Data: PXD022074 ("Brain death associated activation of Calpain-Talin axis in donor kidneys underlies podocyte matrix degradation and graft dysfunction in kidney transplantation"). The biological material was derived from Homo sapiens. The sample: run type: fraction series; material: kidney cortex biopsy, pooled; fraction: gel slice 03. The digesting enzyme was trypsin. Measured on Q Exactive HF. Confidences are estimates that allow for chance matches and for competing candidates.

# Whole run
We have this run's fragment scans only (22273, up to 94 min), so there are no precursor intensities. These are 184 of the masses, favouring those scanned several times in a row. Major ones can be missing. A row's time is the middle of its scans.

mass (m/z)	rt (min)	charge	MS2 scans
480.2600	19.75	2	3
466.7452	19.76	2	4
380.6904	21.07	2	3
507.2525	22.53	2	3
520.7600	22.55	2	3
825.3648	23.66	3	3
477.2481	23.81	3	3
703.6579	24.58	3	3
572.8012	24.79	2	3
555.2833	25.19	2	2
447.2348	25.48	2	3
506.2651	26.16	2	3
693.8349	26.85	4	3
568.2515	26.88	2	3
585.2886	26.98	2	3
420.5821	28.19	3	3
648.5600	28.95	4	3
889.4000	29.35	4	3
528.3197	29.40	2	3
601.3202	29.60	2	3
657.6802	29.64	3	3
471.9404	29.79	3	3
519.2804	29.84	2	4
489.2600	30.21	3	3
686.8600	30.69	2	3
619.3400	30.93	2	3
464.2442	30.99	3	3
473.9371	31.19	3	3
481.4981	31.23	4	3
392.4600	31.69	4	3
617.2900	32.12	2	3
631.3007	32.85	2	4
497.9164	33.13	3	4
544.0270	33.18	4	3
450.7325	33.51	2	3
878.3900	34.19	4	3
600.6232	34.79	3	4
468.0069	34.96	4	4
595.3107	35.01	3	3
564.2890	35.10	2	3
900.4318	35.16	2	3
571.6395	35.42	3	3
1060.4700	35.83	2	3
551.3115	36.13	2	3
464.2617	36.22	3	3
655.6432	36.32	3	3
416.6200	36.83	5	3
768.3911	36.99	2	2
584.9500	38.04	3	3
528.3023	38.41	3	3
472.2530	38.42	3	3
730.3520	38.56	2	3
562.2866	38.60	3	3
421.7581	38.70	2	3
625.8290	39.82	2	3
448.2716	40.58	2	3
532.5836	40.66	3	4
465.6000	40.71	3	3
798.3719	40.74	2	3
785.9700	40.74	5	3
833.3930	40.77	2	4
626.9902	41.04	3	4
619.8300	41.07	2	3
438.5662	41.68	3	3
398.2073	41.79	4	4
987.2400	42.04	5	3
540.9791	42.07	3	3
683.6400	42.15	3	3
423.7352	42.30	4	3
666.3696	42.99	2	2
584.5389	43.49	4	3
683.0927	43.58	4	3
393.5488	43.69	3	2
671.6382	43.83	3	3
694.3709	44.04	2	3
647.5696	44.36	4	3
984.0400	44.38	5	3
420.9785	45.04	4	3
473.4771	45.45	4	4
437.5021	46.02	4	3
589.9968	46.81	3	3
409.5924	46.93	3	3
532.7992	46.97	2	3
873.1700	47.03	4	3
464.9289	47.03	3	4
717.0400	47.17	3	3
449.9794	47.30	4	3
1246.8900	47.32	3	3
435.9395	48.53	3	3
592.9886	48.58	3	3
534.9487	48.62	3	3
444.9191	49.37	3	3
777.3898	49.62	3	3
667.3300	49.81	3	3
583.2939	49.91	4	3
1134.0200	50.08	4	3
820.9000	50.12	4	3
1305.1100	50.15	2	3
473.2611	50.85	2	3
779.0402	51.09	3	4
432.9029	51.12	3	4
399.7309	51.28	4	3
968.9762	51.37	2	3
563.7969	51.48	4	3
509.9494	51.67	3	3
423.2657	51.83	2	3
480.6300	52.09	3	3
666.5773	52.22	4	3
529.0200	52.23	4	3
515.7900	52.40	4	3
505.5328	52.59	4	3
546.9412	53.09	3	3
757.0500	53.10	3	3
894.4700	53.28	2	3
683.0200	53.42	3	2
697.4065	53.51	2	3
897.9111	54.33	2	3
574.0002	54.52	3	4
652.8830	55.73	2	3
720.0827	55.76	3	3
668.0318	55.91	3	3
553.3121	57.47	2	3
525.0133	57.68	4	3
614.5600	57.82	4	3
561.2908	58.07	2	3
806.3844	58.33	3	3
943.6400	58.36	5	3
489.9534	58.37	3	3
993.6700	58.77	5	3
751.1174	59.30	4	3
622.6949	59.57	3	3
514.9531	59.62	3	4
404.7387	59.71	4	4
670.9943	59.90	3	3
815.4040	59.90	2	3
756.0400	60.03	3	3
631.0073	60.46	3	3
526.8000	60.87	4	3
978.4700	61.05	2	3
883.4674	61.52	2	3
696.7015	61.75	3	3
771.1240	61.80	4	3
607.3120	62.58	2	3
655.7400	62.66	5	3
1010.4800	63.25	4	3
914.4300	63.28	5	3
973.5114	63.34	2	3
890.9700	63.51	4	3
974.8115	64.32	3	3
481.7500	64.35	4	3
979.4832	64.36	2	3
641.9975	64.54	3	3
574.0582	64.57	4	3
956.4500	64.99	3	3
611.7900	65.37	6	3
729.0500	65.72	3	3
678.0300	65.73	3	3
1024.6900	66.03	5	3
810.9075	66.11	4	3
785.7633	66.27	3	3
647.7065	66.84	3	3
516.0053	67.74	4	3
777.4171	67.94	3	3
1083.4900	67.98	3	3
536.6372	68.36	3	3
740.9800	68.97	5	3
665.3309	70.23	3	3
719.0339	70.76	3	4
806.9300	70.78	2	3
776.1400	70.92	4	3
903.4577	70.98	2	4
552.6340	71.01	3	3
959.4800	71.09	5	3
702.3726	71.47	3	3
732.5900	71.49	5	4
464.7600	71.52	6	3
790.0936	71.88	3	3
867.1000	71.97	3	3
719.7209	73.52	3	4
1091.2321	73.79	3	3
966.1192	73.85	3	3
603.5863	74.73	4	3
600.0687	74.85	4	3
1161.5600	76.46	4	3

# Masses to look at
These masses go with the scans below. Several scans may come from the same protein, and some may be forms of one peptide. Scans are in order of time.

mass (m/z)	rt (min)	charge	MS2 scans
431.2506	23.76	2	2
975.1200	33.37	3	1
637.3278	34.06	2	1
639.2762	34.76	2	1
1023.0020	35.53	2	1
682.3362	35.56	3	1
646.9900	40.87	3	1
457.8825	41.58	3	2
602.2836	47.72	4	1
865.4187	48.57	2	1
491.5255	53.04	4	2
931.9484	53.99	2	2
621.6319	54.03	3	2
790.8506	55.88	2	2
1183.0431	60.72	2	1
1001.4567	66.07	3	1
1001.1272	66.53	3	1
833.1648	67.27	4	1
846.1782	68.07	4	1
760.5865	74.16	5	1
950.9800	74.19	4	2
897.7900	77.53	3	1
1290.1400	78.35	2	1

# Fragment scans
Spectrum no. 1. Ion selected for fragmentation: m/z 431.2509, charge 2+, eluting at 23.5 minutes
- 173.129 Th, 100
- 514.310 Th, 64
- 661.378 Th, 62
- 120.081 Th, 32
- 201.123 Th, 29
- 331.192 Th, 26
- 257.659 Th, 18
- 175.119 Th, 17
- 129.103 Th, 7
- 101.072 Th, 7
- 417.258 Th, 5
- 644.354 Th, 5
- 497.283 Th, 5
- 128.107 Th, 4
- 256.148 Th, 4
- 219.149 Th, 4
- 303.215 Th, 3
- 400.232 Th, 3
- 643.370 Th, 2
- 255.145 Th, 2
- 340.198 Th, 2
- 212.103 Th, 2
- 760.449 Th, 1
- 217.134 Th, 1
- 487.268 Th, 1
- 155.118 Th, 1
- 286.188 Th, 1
Peak identities: y1+ +R = 175.12, y2+ +K = 303.22, y3+ +N = 417.26, y4+ +P = 514.31, y4++ = 257.66, y5+ +F = 661.38, y5++ = 331.19, y6+ +V = 760.45, b2+ +TV = 201.12, y2-NH3+ = 286.19, y3-NH3+ = 400.23, y4-NH3+ = 497.28, y5-NH3+ = 644.35, a2+ = 173.13, internal PN = 212.10, internal PNK = 340.20, internal FPNK = 487.27, imm(F) = 120.08
Shortlist:
  TVFPNKR (prob. 99%)
Source protein: Maltase-glucoamylase (MGAM, O43451)

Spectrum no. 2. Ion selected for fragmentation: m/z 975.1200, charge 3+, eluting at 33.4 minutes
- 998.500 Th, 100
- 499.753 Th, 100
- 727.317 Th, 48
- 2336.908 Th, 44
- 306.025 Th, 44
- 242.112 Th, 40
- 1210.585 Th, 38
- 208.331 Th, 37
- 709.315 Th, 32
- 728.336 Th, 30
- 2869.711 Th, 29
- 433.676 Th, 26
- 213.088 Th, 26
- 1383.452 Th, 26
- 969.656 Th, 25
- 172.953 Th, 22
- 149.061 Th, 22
Peak identities: y10+ = 998.50, y10++ = 499.75, y12+ +PD = 1210.59, b8+ = 727.32, b3-H2O+ = 242.11, b8-H2O+ = 709.32, internal PD = 213.09
Shortlist:
  STAPDPGTTGTPDPGTTGTPDPGTTGTTHAR isolated at M+1 (prob. 60%)
Source protein: Maltase-glucoamylase (MGAM, O43451), if the peptide is right

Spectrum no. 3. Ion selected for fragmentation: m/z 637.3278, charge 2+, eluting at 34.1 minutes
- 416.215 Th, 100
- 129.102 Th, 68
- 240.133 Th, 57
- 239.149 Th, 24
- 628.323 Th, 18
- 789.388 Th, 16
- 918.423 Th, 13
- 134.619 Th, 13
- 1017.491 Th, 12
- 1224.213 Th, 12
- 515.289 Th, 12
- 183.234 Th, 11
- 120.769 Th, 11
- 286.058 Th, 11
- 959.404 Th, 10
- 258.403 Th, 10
Peak identities: y4+ = 416.22, y7+ +MEL = 789.39, y8+ +E = 918.42, y9+ +V = 1017.49, y1-H2O+ = 129.10, b2-H2O+ = 239.15, b2-NH3+ = 240.13, precursor-H2O++ = 628.32
Shortlist:
  QKVEMELPGDK (prob. 90%)
Source protein: Maltase-glucoamylase (MGAM, O43451)

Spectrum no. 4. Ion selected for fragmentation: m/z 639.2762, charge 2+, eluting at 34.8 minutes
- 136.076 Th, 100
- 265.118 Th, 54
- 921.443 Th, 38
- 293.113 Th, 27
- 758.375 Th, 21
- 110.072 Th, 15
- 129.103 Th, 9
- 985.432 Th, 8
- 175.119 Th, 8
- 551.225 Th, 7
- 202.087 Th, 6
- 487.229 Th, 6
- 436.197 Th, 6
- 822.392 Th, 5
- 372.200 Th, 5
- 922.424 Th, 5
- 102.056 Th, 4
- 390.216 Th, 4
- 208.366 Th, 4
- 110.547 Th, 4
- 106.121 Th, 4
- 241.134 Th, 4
Peak identities: y1+ +R = 175.12, y3+ +NM[Oxidation] = 436.20, y4+ +D = 551.23, y8+ = 985.43, b2+ +YE = 293.11, y3-CH4SO+ = 372.20, y4-CH4SO+ = 487.23, y7-CH4SO+ = 758.38, y8-CH4SO+ = 921.44, a2+ = 265.12, imm(E) = 102.06, imm(Y) = 136.08
Shortlist:
  YEYGTLDNM[Oxidation]R (prob. 99%)
Source protein: Maltase-glucoamylase (MGAM, O43451)

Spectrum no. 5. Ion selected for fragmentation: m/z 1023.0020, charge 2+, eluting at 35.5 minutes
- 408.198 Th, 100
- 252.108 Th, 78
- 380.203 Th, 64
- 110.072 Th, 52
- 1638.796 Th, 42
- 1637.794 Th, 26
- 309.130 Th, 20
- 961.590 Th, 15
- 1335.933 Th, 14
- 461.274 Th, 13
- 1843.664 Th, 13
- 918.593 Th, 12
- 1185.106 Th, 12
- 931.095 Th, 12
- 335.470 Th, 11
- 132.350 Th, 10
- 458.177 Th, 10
Peak identities: y4+ = 461.27, y15+ = 1637.79, b2+ +HN = 252.11, b3+ +G = 309.13, b4+ +V = 408.20, a4+ = 380.20, imm(H) = 110.07, y15+ iso1 = 1638.80
Shortlist:
  HNGVPSQTSPTVTYDSNLK (prob. 60%)
Source protein: Maltase-glucoamylase (MGAM, O43451), if the peptide is right

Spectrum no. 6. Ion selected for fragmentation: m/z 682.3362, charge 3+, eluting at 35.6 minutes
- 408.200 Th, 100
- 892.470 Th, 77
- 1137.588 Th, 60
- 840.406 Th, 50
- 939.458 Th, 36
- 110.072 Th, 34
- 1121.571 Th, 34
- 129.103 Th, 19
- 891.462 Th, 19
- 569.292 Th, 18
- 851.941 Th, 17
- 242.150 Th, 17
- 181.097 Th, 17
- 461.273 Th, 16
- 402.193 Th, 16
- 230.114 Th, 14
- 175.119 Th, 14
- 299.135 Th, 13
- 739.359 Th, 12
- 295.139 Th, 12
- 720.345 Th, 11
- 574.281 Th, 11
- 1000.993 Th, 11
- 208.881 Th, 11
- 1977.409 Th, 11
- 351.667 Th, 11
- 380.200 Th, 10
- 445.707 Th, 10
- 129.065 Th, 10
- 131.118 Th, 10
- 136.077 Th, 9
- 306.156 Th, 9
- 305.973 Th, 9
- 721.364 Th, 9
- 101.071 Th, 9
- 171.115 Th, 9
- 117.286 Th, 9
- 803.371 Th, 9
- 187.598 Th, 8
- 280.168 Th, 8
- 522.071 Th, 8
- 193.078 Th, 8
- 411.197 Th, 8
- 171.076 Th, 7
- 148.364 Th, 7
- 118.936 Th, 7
Peak identities: y4+ = 461.27, y6+ +YD = 739.36, y7+ +T = 840.41, y10+ +PTV = 1137.59, y10++ = 569.29, b4+ = 408.20, b7+ +PSQ = 720.35, b8++ +T = 411.20, y1-H2O+ = 129.10, y6-H2O+ = 721.36, b6-H2O+ = 574.28, b7-H2O++ = 351.67, b8-H2O+ = 803.37, b8-H2O++ = 402.19, b9-H2O++ = 445.71, internal QT = 230.11, imm(Q) = 101.07, imm(H) = 110.07, imm(Y) = 136.08
Shortlist:
  HNGVPSQTSPTVTYDSNLK (prob. 90%)
Source protein: Maltase-glucoamylase (MGAM, O43451)

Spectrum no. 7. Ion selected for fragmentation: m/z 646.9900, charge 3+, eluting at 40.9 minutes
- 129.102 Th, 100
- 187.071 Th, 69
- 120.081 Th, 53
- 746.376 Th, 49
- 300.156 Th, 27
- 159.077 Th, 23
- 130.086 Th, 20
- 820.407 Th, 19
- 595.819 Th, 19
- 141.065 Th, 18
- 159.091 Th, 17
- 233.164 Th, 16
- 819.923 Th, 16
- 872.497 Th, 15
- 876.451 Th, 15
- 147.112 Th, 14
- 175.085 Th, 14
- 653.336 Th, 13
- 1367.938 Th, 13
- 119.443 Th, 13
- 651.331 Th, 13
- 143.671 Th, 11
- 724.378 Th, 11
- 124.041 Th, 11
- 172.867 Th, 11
Peak identities: y1+ +K = 147.11, y11++ = 595.82, y12++ +D = 653.34, y13++ +W = 746.38, y15++ +LF = 876.45, b2+ +GE = 187.07, b3+ +L = 300.16, y1-H2O+ = 129.10, y1-NH3+ = 130.09, a2+ = 159.08, imm(F) = 120.08, imm(W) = 159.09
Shortlist:
  GELFWDDGQTKDTVAKK isolated at M+1 (prob. 90%)
Source protein: Maltase-glucoamylase (MGAM, O43451)

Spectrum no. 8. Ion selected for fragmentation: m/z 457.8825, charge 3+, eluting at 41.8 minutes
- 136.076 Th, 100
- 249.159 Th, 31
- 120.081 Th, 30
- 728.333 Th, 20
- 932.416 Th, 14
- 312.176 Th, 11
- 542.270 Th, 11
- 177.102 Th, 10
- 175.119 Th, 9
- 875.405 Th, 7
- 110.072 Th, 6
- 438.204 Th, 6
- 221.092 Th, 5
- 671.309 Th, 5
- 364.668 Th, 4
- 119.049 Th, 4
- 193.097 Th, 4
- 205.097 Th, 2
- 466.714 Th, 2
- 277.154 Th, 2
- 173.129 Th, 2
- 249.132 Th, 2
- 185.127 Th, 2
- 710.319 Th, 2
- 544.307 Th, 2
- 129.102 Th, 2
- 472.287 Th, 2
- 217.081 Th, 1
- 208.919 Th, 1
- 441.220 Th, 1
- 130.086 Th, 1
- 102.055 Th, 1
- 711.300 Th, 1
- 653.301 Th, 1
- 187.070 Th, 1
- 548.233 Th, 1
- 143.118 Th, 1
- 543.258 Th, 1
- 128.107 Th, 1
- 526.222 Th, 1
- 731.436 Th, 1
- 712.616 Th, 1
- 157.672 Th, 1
Peak identities: y1+ +R = 175.12, y2+ +H = 312.18, y3+ +E = 441.22, y4+ +T = 542.27, y5+ +E = 671.31, y6+ +G = 728.33, y6++ = 364.67, y7+ +F = 875.41, y7++ = 438.20, y8+ +G = 932.42, y8++ = 466.71, b2+ +YL = 277.15, y5-H2O+ = 653.30, y6-H2O+ = 710.32, y6-NH3+ = 711.30, a2+ = 249.16, internal GF-CO = 177.10, internal GE = 187.07, internal YG-CO = 193.10, internal GF = 205.10, internal YG = 221.09, imm(E) = 102.06, imm(H) = 110.07, imm(F) = 120.08, imm(Y) = 136.08
Shortlist:
  YLYGFGETEHR (prob. 99%)
Source protein: Maltase-glucoamylase (MGAM, O43451)

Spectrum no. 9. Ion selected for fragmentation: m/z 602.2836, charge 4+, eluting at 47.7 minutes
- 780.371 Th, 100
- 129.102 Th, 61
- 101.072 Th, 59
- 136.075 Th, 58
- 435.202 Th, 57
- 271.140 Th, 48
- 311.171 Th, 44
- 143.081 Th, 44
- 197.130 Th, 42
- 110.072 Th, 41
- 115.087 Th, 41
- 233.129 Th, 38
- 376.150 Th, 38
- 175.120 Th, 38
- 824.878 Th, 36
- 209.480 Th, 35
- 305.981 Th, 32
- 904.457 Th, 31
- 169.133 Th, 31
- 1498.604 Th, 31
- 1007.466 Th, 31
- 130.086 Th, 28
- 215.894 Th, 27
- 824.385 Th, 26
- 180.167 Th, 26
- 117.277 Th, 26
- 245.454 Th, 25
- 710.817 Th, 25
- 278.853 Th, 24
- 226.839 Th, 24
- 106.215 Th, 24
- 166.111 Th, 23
Peak identities: y1+ +R = 175.12, y2++ +R = 166.11, y6++ = 435.20, y11++ = 710.82, y13++ +VQ = 824.39, b2+ +AA = 143.08, b3+ +Q = 271.14, a2+ = 115.09, internal PYD = 376.15, imm(Q) = 101.07, imm(H) = 110.07, imm(Y) = 136.08
Shortlist:
  AAQLPYDVQHADIDYMDERR (prob. 90%)
Source protein: Maltase-glucoamylase (MGAM, O43451)

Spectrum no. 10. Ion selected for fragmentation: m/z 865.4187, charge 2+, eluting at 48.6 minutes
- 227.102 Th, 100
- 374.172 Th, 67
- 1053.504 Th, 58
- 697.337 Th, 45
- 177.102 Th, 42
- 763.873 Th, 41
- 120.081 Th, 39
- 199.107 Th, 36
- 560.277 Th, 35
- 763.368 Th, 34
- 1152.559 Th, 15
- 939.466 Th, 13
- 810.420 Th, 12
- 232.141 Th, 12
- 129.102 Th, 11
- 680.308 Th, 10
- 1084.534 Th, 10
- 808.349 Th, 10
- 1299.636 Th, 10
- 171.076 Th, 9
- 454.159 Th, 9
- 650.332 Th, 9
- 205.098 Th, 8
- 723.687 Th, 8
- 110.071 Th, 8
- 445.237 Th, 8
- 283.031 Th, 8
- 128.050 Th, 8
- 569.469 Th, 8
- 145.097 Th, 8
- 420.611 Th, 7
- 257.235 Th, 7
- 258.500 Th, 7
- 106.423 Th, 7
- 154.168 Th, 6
Peak identities: y5+ = 560.28, y6+ +H = 697.34, y7+ +L = 810.42, y8+ +E = 939.47, y9+ +N = 1053.50, y10+ +V = 1152.56, y11+ +F = 1299.64, y11++ = 650.33, y13++ +PE = 763.37, b2+ +GF = 205.10, y1-H2O+ = 129.10, y6-NH3+ = 680.31, a2+ = 177.10, internal PE-CO = 199.11, internal PE = 227.10, internal FPE = 374.17, imm(H) = 110.07, imm(F) = 120.08, y13++ iso1 = 763.87
Shortlist:
  GFPEFVNELHNNGQK (prob. 99%)
Source protein: Maltase-glucoamylase (MGAM, O43451)

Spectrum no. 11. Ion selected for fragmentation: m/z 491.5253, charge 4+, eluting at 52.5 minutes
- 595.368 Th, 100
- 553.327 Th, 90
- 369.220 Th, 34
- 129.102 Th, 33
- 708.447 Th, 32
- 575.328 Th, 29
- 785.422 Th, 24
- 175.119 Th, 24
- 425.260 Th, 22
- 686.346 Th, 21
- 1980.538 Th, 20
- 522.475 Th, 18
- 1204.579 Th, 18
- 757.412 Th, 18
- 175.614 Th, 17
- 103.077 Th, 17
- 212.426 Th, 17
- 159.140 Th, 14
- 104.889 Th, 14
Peak identities: y1+ +R = 175.12, y3+ +HL = 425.26, y5+ +GL = 595.37, y6+ +I = 708.45, y10++ = 553.33, y10+++ = 369.22
Shortlist:
  QKVEMELPGDKIGLHLR (prob. 90%)
Source protein: Maltase-glucoamylase (MGAM, O43451)

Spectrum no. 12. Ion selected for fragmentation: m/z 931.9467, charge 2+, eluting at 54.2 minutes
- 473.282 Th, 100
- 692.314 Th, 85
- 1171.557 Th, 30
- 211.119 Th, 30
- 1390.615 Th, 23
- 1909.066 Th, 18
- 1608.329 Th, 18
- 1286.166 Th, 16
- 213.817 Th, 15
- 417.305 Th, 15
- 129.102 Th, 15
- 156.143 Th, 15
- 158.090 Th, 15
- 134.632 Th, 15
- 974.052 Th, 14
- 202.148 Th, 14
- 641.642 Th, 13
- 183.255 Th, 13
Peak identities: y4+ = 473.28, y10+ = 1171.56, b5+ = 692.31, b11+ = 1390.62, y1-NH3+ = 158.09, b2-NH3+ = 211.12
Shortlist:
  ARWYDYYTGVDINAR (prob. 60%)
Source protein: Maltase-glucoamylase (MGAM, O43451), if the peptide is right

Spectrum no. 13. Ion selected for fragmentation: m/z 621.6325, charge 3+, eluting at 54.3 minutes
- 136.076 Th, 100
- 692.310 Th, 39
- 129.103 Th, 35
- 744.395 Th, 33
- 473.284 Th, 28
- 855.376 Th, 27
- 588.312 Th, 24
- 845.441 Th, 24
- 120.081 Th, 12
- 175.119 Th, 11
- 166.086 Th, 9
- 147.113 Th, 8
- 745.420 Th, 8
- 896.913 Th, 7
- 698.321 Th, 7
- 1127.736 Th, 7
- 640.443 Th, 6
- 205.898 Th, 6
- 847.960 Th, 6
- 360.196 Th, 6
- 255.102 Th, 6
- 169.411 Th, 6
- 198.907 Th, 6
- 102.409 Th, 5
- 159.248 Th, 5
Peak identities: y1+ +R = 175.12, y3+ +NA = 360.20, y4+ +I = 473.28, y5+ +D = 588.31, y7+ +GV = 744.40, y8+ +T = 845.44, b5+ = 692.31, b6+ +Y = 855.38, imm(Y) = 136.08
Shortlist:
  ARWYDYYTGVDINAR (prob. 99%)
Source protein: Maltase-glucoamylase (MGAM, O43451)

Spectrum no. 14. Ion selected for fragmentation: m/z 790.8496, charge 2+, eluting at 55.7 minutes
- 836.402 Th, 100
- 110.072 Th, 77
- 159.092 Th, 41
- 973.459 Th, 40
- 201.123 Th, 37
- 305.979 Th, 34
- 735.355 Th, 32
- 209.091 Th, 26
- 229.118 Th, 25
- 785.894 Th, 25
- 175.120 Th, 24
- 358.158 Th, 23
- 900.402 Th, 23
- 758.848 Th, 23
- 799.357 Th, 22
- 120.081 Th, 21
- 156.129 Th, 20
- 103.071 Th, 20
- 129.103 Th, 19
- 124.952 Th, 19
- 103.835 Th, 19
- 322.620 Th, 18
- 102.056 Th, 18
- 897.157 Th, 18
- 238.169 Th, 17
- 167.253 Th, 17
Peak identities: y1+ +R = 175.12, y6+ = 799.36, y7+ +T = 900.40, b2+ +DL = 229.12, b3+ +E = 358.16, y6-CH4SO+ = 735.36, y7-CH4SO+ = 836.40, y8-CH4SO+ = 973.46, a2+ = 201.12, precursor-CH4SO++ = 758.85, imm(E) = 102.06, imm(H) = 110.07, imm(F) = 120.08, imm(W) = 159.09
Shortlist:
  DLEWHTWGM[Oxidation]FSR (prob. 90%)
Source protein: Maltase-glucoamylase (MGAM, O43451)

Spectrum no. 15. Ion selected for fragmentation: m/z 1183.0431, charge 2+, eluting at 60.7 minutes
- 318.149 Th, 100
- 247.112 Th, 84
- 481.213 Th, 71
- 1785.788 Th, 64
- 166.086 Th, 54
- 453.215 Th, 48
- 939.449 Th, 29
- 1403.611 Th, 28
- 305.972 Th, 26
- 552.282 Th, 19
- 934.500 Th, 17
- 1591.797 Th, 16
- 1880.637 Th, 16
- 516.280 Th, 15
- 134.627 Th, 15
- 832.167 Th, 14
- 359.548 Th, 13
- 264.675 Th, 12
Peak identities: y8+ = 939.45, y11+ +WYD = 1403.61, y15+ = 1785.79, b2+ +VM[Oxidation] = 247.11, b3+ +A = 318.15, b4+ +Y = 481.21, b5-CH4SO+ = 516.28, a4+ = 453.22
Shortlist:
  VM[Oxidation]AYVPDAVWYDYETGSQVR (prob. 90%)
Source protein: Maltase-glucoamylase (MGAM, O43451)

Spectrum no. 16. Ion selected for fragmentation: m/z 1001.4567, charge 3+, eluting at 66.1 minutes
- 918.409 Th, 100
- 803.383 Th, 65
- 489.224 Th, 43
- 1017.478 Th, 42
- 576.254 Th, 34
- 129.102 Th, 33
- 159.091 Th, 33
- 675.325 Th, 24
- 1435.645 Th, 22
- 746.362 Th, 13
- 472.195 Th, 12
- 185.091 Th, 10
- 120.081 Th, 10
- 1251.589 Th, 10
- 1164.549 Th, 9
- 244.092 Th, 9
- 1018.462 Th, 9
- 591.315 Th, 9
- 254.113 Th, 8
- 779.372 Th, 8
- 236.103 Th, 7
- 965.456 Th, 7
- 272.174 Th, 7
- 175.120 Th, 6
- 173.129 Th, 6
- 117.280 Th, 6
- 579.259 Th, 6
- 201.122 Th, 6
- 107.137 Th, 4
Peak identities: y1+ +R = 175.12, y4+ +PGC[Carbamidomethyl] = 489.22, y5+ +S = 576.25, y6+ +V = 675.33, y7+ +A = 746.36, y8+ +G = 803.38, y9+ +N[Deamidated] = 918.41, y10+ +V = 1017.48, y11+ +F = 1164.55, y12+ +S = 1251.59, b2+ +SL = 201.12, b5+ +KFD = 591.32, b7+ +GM = 779.37, b8+ +W = 965.46, y4-NH3+ = 472.20, a2+ = 173.13, internal PS = 185.09, internal NE = 244.09, imm(F) = 120.08, imm(W) = 159.09
Shortlist:
  SLKFDGMWIDMNEPSSFVN[Deamidated]GAVSPGC[Carbamidomethyl]R (prob. 99%)
Source protein: Maltase-glucoamylase (MGAM, O43451)

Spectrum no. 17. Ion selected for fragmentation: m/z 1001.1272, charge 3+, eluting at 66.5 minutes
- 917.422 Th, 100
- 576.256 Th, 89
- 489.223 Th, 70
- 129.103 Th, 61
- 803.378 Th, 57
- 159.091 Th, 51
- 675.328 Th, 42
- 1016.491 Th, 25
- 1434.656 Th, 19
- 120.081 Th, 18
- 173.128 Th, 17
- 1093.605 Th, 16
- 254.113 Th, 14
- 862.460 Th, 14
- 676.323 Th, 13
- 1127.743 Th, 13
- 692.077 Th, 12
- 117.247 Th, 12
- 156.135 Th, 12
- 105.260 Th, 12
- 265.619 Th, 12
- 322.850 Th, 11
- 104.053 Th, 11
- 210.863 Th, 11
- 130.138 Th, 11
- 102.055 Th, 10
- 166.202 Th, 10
Against scan 16, this peptide measures about 0.99 Da lighter. Shared peaks include scan 16's y4+, y5+, y6+ and y8+. Shifted by that mass: that scan's y9+ to 917.42, y10+ to 1016.49.
Peak identities: y4+ = 489.22, y5+ +S = 576.26, y6+ +V = 675.33, y8+ +GA = 803.38, y9+ +N = 917.42, y10+ +V = 1016.49, y14+ = 1434.66, a2+ = 173.13, imm(E) = 102.06, imm(M) = 104.05, imm(F) = 120.08, imm(W) = 159.09
Shortlist:
  SLKFDGMWIDMNEPSSFVNGAVSPGC[Carbamidomethyl]R (prob. 90%)
Source protein: Maltase-glucoamylase (MGAM, O43451)

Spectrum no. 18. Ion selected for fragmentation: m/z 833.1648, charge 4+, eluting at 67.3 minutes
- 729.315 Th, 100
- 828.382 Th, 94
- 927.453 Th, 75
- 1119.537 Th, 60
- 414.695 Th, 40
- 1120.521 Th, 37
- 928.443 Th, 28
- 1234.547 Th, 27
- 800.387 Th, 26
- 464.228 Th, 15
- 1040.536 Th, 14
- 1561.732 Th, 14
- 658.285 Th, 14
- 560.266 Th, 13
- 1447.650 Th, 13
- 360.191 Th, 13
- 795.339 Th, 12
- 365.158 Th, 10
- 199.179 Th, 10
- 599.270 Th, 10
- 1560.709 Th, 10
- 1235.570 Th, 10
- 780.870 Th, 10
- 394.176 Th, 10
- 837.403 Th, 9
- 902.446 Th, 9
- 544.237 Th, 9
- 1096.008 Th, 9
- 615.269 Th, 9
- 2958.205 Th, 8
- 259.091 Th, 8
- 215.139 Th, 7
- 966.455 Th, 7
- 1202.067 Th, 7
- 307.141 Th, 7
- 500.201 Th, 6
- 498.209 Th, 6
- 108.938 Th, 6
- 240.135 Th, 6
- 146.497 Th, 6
Peak identities: y2+ +C[Carbamidomethyl]K = 307.14, y3+ +S = 394.18, y5+ +TY = 658.29, y6+ +H = 795.34, y9+ +PVQ = 1119.54, y9++ = 560.27, y10+ +D = 1234.55, y12+ +NV = 1447.65, y13++ +L = 780.87, y14++ +I = 837.40, y16++ +EE = 966.46, b4+ = 544.24, b5+ +A = 615.27, b6+ +N = 729.32, b6++ = 365.16, b7+ +V = 828.38, b7++ = 414.70, b8+ +V = 927.45, b8++ = 464.23, b9+ +L = 1040.54, a7+ = 800.39, internal LT = 215.14, internal EE = 259.09
Shortlist:
  REEEANVVLTGTVEEILNVDPVQHTYSC[Carbamidomethyl]K (prob. 99%)
Source protein: Agrin (AGRN, O00468)

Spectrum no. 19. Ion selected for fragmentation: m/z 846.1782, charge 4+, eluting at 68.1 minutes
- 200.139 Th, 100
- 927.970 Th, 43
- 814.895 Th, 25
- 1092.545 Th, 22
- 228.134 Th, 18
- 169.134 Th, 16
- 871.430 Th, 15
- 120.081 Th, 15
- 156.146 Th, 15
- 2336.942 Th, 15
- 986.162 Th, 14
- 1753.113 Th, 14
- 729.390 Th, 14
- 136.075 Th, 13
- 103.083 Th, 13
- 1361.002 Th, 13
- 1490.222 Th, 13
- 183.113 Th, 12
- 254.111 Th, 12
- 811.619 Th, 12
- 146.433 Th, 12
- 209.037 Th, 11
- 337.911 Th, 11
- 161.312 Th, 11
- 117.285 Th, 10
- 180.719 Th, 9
Peak identities: y13++ = 814.90, y14++ +L = 871.43, y15++ +L = 927.97, b2+ +NL = 228.13, a2+ = 200.14, imm(F) = 120.08, imm(Y) = 136.08
Shortlist:
  NLPSSPVFGSNVDNVLLTAEYQTSNRFHFK (prob. 60%)
Source protein: Maltase-glucoamylase (MGAM, O43451), if the peptide is right

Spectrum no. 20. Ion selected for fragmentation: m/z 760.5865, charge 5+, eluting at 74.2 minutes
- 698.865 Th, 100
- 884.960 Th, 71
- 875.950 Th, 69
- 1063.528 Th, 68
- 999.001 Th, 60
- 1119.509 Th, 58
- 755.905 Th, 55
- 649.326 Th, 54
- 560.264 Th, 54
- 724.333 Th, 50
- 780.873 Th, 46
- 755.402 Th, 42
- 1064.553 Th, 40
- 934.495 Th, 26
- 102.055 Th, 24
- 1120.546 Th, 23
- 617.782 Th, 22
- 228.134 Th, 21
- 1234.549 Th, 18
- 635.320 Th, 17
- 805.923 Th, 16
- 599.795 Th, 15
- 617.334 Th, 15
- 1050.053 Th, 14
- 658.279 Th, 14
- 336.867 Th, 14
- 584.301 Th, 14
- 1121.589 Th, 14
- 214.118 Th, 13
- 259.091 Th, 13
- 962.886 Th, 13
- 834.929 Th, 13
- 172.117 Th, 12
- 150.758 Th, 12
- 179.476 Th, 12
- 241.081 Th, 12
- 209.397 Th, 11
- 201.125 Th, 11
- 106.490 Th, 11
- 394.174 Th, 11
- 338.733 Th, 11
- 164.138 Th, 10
Compared with scan 18, the neutral mass is about 469.27 Da heavier. The peaks in common include scan 18's y3+, y5+, y9++, y10+ and y13++. Shifted by that mass, divided by the ion's charge: that scan's b6++ to 599.80 (b10++ here), b7++ to 649.33 (b11++ here), b8++ to 698.87 (b12++ here).
Peak identities: y3+ +SC[Carbamidomethyl]K = 394.17, y5+ +TY = 658.28, y9+ = 1119.51, y9++ = 560.26, y10+ +D = 1234.55, y10++ = 617.78, y12++ +NV = 724.33, y13++ +L = 780.87, b6+ = 755.40, b10++ = 599.80, b11++ +V = 649.33, b12++ +V = 698.87, b14++ +LT = 805.92, b16++ +GT = 884.96, b17++ +V = 934.50, b18++ +E = 999.00, b19++ +E = 1063.53, b16-H2O++ = 875.95, internal TV = 201.13, internal NV = 214.12, internal LN = 228.13, internal EE-H2O = 241.08, internal EE = 259.09, imm(E) = 102.06
Shortlist:
  ALERREEEANVVLTGTVEEILNVDPVQHTYSC[Carbamidomethyl]K (prob. 90%)
Source protein: Agrin (AGRN, O00468)

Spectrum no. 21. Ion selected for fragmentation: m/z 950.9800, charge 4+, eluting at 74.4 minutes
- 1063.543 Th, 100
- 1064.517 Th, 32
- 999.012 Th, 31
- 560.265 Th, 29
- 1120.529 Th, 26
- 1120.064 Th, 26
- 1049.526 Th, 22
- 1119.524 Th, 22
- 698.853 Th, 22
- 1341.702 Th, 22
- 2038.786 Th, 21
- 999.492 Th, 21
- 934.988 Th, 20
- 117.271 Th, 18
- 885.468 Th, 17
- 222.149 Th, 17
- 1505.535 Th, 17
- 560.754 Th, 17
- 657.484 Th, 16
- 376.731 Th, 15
Peak identities: y9+ = 1119.52, y9++ = 560.27, b12++ = 698.85, b18++ = 999.01, b19++ +E = 1063.54, b20++ +I = 1120.06, y9+ iso1 = 1120.53
Shortlist:
  ALERREEEANVVLTGTVEEILNVDPVQHTYSC[Carbamidomethyl]K isolated at M+2 (prob. 45%)
  ALERREEEANVVLTGTVEEILN[Deamidated]VDPVQHTYSC[Carbamidomethyl]K isolated at M+1 (prob. 10%)
The 1 Da shift has two readings: isotope or deamidation.
Source protein: Agrin (AGRN, O00468), if the peptide is right

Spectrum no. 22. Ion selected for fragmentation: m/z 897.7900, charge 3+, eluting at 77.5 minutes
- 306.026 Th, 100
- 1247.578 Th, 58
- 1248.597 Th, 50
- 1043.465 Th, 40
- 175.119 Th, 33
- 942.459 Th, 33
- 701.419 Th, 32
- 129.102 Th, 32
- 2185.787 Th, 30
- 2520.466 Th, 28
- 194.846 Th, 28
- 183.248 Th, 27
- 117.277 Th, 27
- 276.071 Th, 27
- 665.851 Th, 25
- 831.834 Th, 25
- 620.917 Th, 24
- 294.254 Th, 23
Peak identities: y1+ +R = 175.12, y7+ = 942.46, y10+ +GFT = 1247.58, b7+ = 701.42, b12++ = 665.85
Shortlist:
  KSTGTIIWDSQLLGFTFNDMFIR isolated at M+1 (prob. 60%)
Source protein: Maltase-glucoamylase (MGAM, O43451), if the peptide is right

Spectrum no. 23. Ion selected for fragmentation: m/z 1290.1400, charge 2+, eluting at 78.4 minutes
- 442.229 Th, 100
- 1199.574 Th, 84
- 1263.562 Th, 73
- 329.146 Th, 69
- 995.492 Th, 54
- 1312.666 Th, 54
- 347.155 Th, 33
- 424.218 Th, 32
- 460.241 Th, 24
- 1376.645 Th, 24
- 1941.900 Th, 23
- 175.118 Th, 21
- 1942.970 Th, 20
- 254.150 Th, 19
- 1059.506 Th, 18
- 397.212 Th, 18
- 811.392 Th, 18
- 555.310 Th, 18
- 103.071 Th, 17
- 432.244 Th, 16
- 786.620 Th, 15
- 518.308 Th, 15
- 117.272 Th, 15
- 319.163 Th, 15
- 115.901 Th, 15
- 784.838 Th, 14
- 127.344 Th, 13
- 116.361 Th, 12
Peak identities: y1+ +R = 175.12, y6+ = 811.39, y8+ +TF = 1059.51, y10+ +GF = 1263.56, y11+ +L = 1376.65, b4+ = 347.16, b5+ +I = 460.24, y4-CH4SO+ = 518.31, y8-CH4SO+ = 995.49, y10-CH4SO+ = 1199.57, y11-CH4SO+ = 1312.67, b4-H2O+ = 329.15, b5-H2O+ = 442.23, b6-H2O+ = 555.31, a4+ = 319.16, a5+ = 432.24
Shortlist:
  STGTIIWDSQLLGFTFNDM[Oxidation]FIR isolated at M+1 (prob. 90%)
Source protein: Maltase-glucoamylase (MGAM, O43451)

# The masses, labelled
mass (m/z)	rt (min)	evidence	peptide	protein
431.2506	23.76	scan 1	TVFPNKR	MGAM
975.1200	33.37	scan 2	STAPDPGTTGTPDPGTTGTPDPGTTGTTHAR isolated at M+1 (uncertain)	MGAM, if the peptide is right
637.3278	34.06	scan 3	QKVEMELPGDK	MGAM
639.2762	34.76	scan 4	YEYGTLDNM[Oxidation]R	MGAM
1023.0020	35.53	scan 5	HNGVPSQTSPTVTYDSNLK (uncertain)	MGAM, if the peptide is right
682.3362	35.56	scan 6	HNGVPSQTSPTVTYDSNLK	MGAM
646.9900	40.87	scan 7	GELFWDDGQTKDTVAKK isolated at M+1	MGAM
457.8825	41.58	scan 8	YLYGFGETEHR	MGAM
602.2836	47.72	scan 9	AAQLPYDVQHADIDYMDERR	MGAM
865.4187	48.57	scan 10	GFPEFVNELHNNGQK	MGAM
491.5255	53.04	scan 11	QKVEMELPGDKIGLHLR	MGAM
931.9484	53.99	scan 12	ARWYDYYTGVDINAR (uncertain)	MGAM, if the peptide is right
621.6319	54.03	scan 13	ARWYDYYTGVDINAR	MGAM
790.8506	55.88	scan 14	DLEWHTWGM[Oxidation]FSR	MGAM
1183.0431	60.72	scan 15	VM[Oxidation]AYVPDAVWYDYETGSQVR	MGAM
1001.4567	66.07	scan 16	SLKFDGMWIDMNEPSSFVN[Deamidated]GAVSPGC[Carbamidomethyl]R	MGAM
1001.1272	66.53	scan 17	SLKFDGMWIDMNEPSSFVNGAVSPGC[Carbamidomethyl]R	MGAM
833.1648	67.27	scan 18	REEEANVVLTGTVEEILNVDPVQHTYSC[Carbamidomethyl]K	AGRN
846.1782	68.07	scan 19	NLPSSPVFGSNVDNVLLTAEYQTSNRFHFK (uncertain)	MGAM, if the peptide is right
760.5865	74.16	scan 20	ALERREEEANVVLTGTVEEILNVDPVQHTYSC[Carbamidomethyl]K	AGRN
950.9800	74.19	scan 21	ALERREEEANVVLTGTVEEILNVDPVQHTYSC[Carbamidomethyl]K isolated at M+2 (only a guess)	AGRN, if the peptide is right
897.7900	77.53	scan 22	KSTGTIIWDSQLLGFTFNDMFIR isolated at M+1 (uncertain)	MGAM, if the peptide is right
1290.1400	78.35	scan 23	STGTIIWDSQLLGFTFNDM[Oxidation]FIR isolated at M+1	MGAM

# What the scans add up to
- Scans 1, 3, 4, 6, 7, 8, 9, 10, 11, 13, 14, 15, 16, 17 and 23: 14 peptides of Maltase-glucoamylase (MGAM, O43451). These scans cover residues 385-394, 402-421, 432-446, 600-606, 777-796, 800-816, 917-935, 1130-1140, 1145-1156, 1411-1437, 1680-1694, 1748-1764 and 1996-2017 of its 2753 residues. Scans 2, 5, 12, 19 and 22 may belong here too.
- Scans 18 and 20: 2 peptides of Agrin (AGRN, O00468). These scans cover residues 35-67 of its 2068 residues. Scan 21 may belong here too.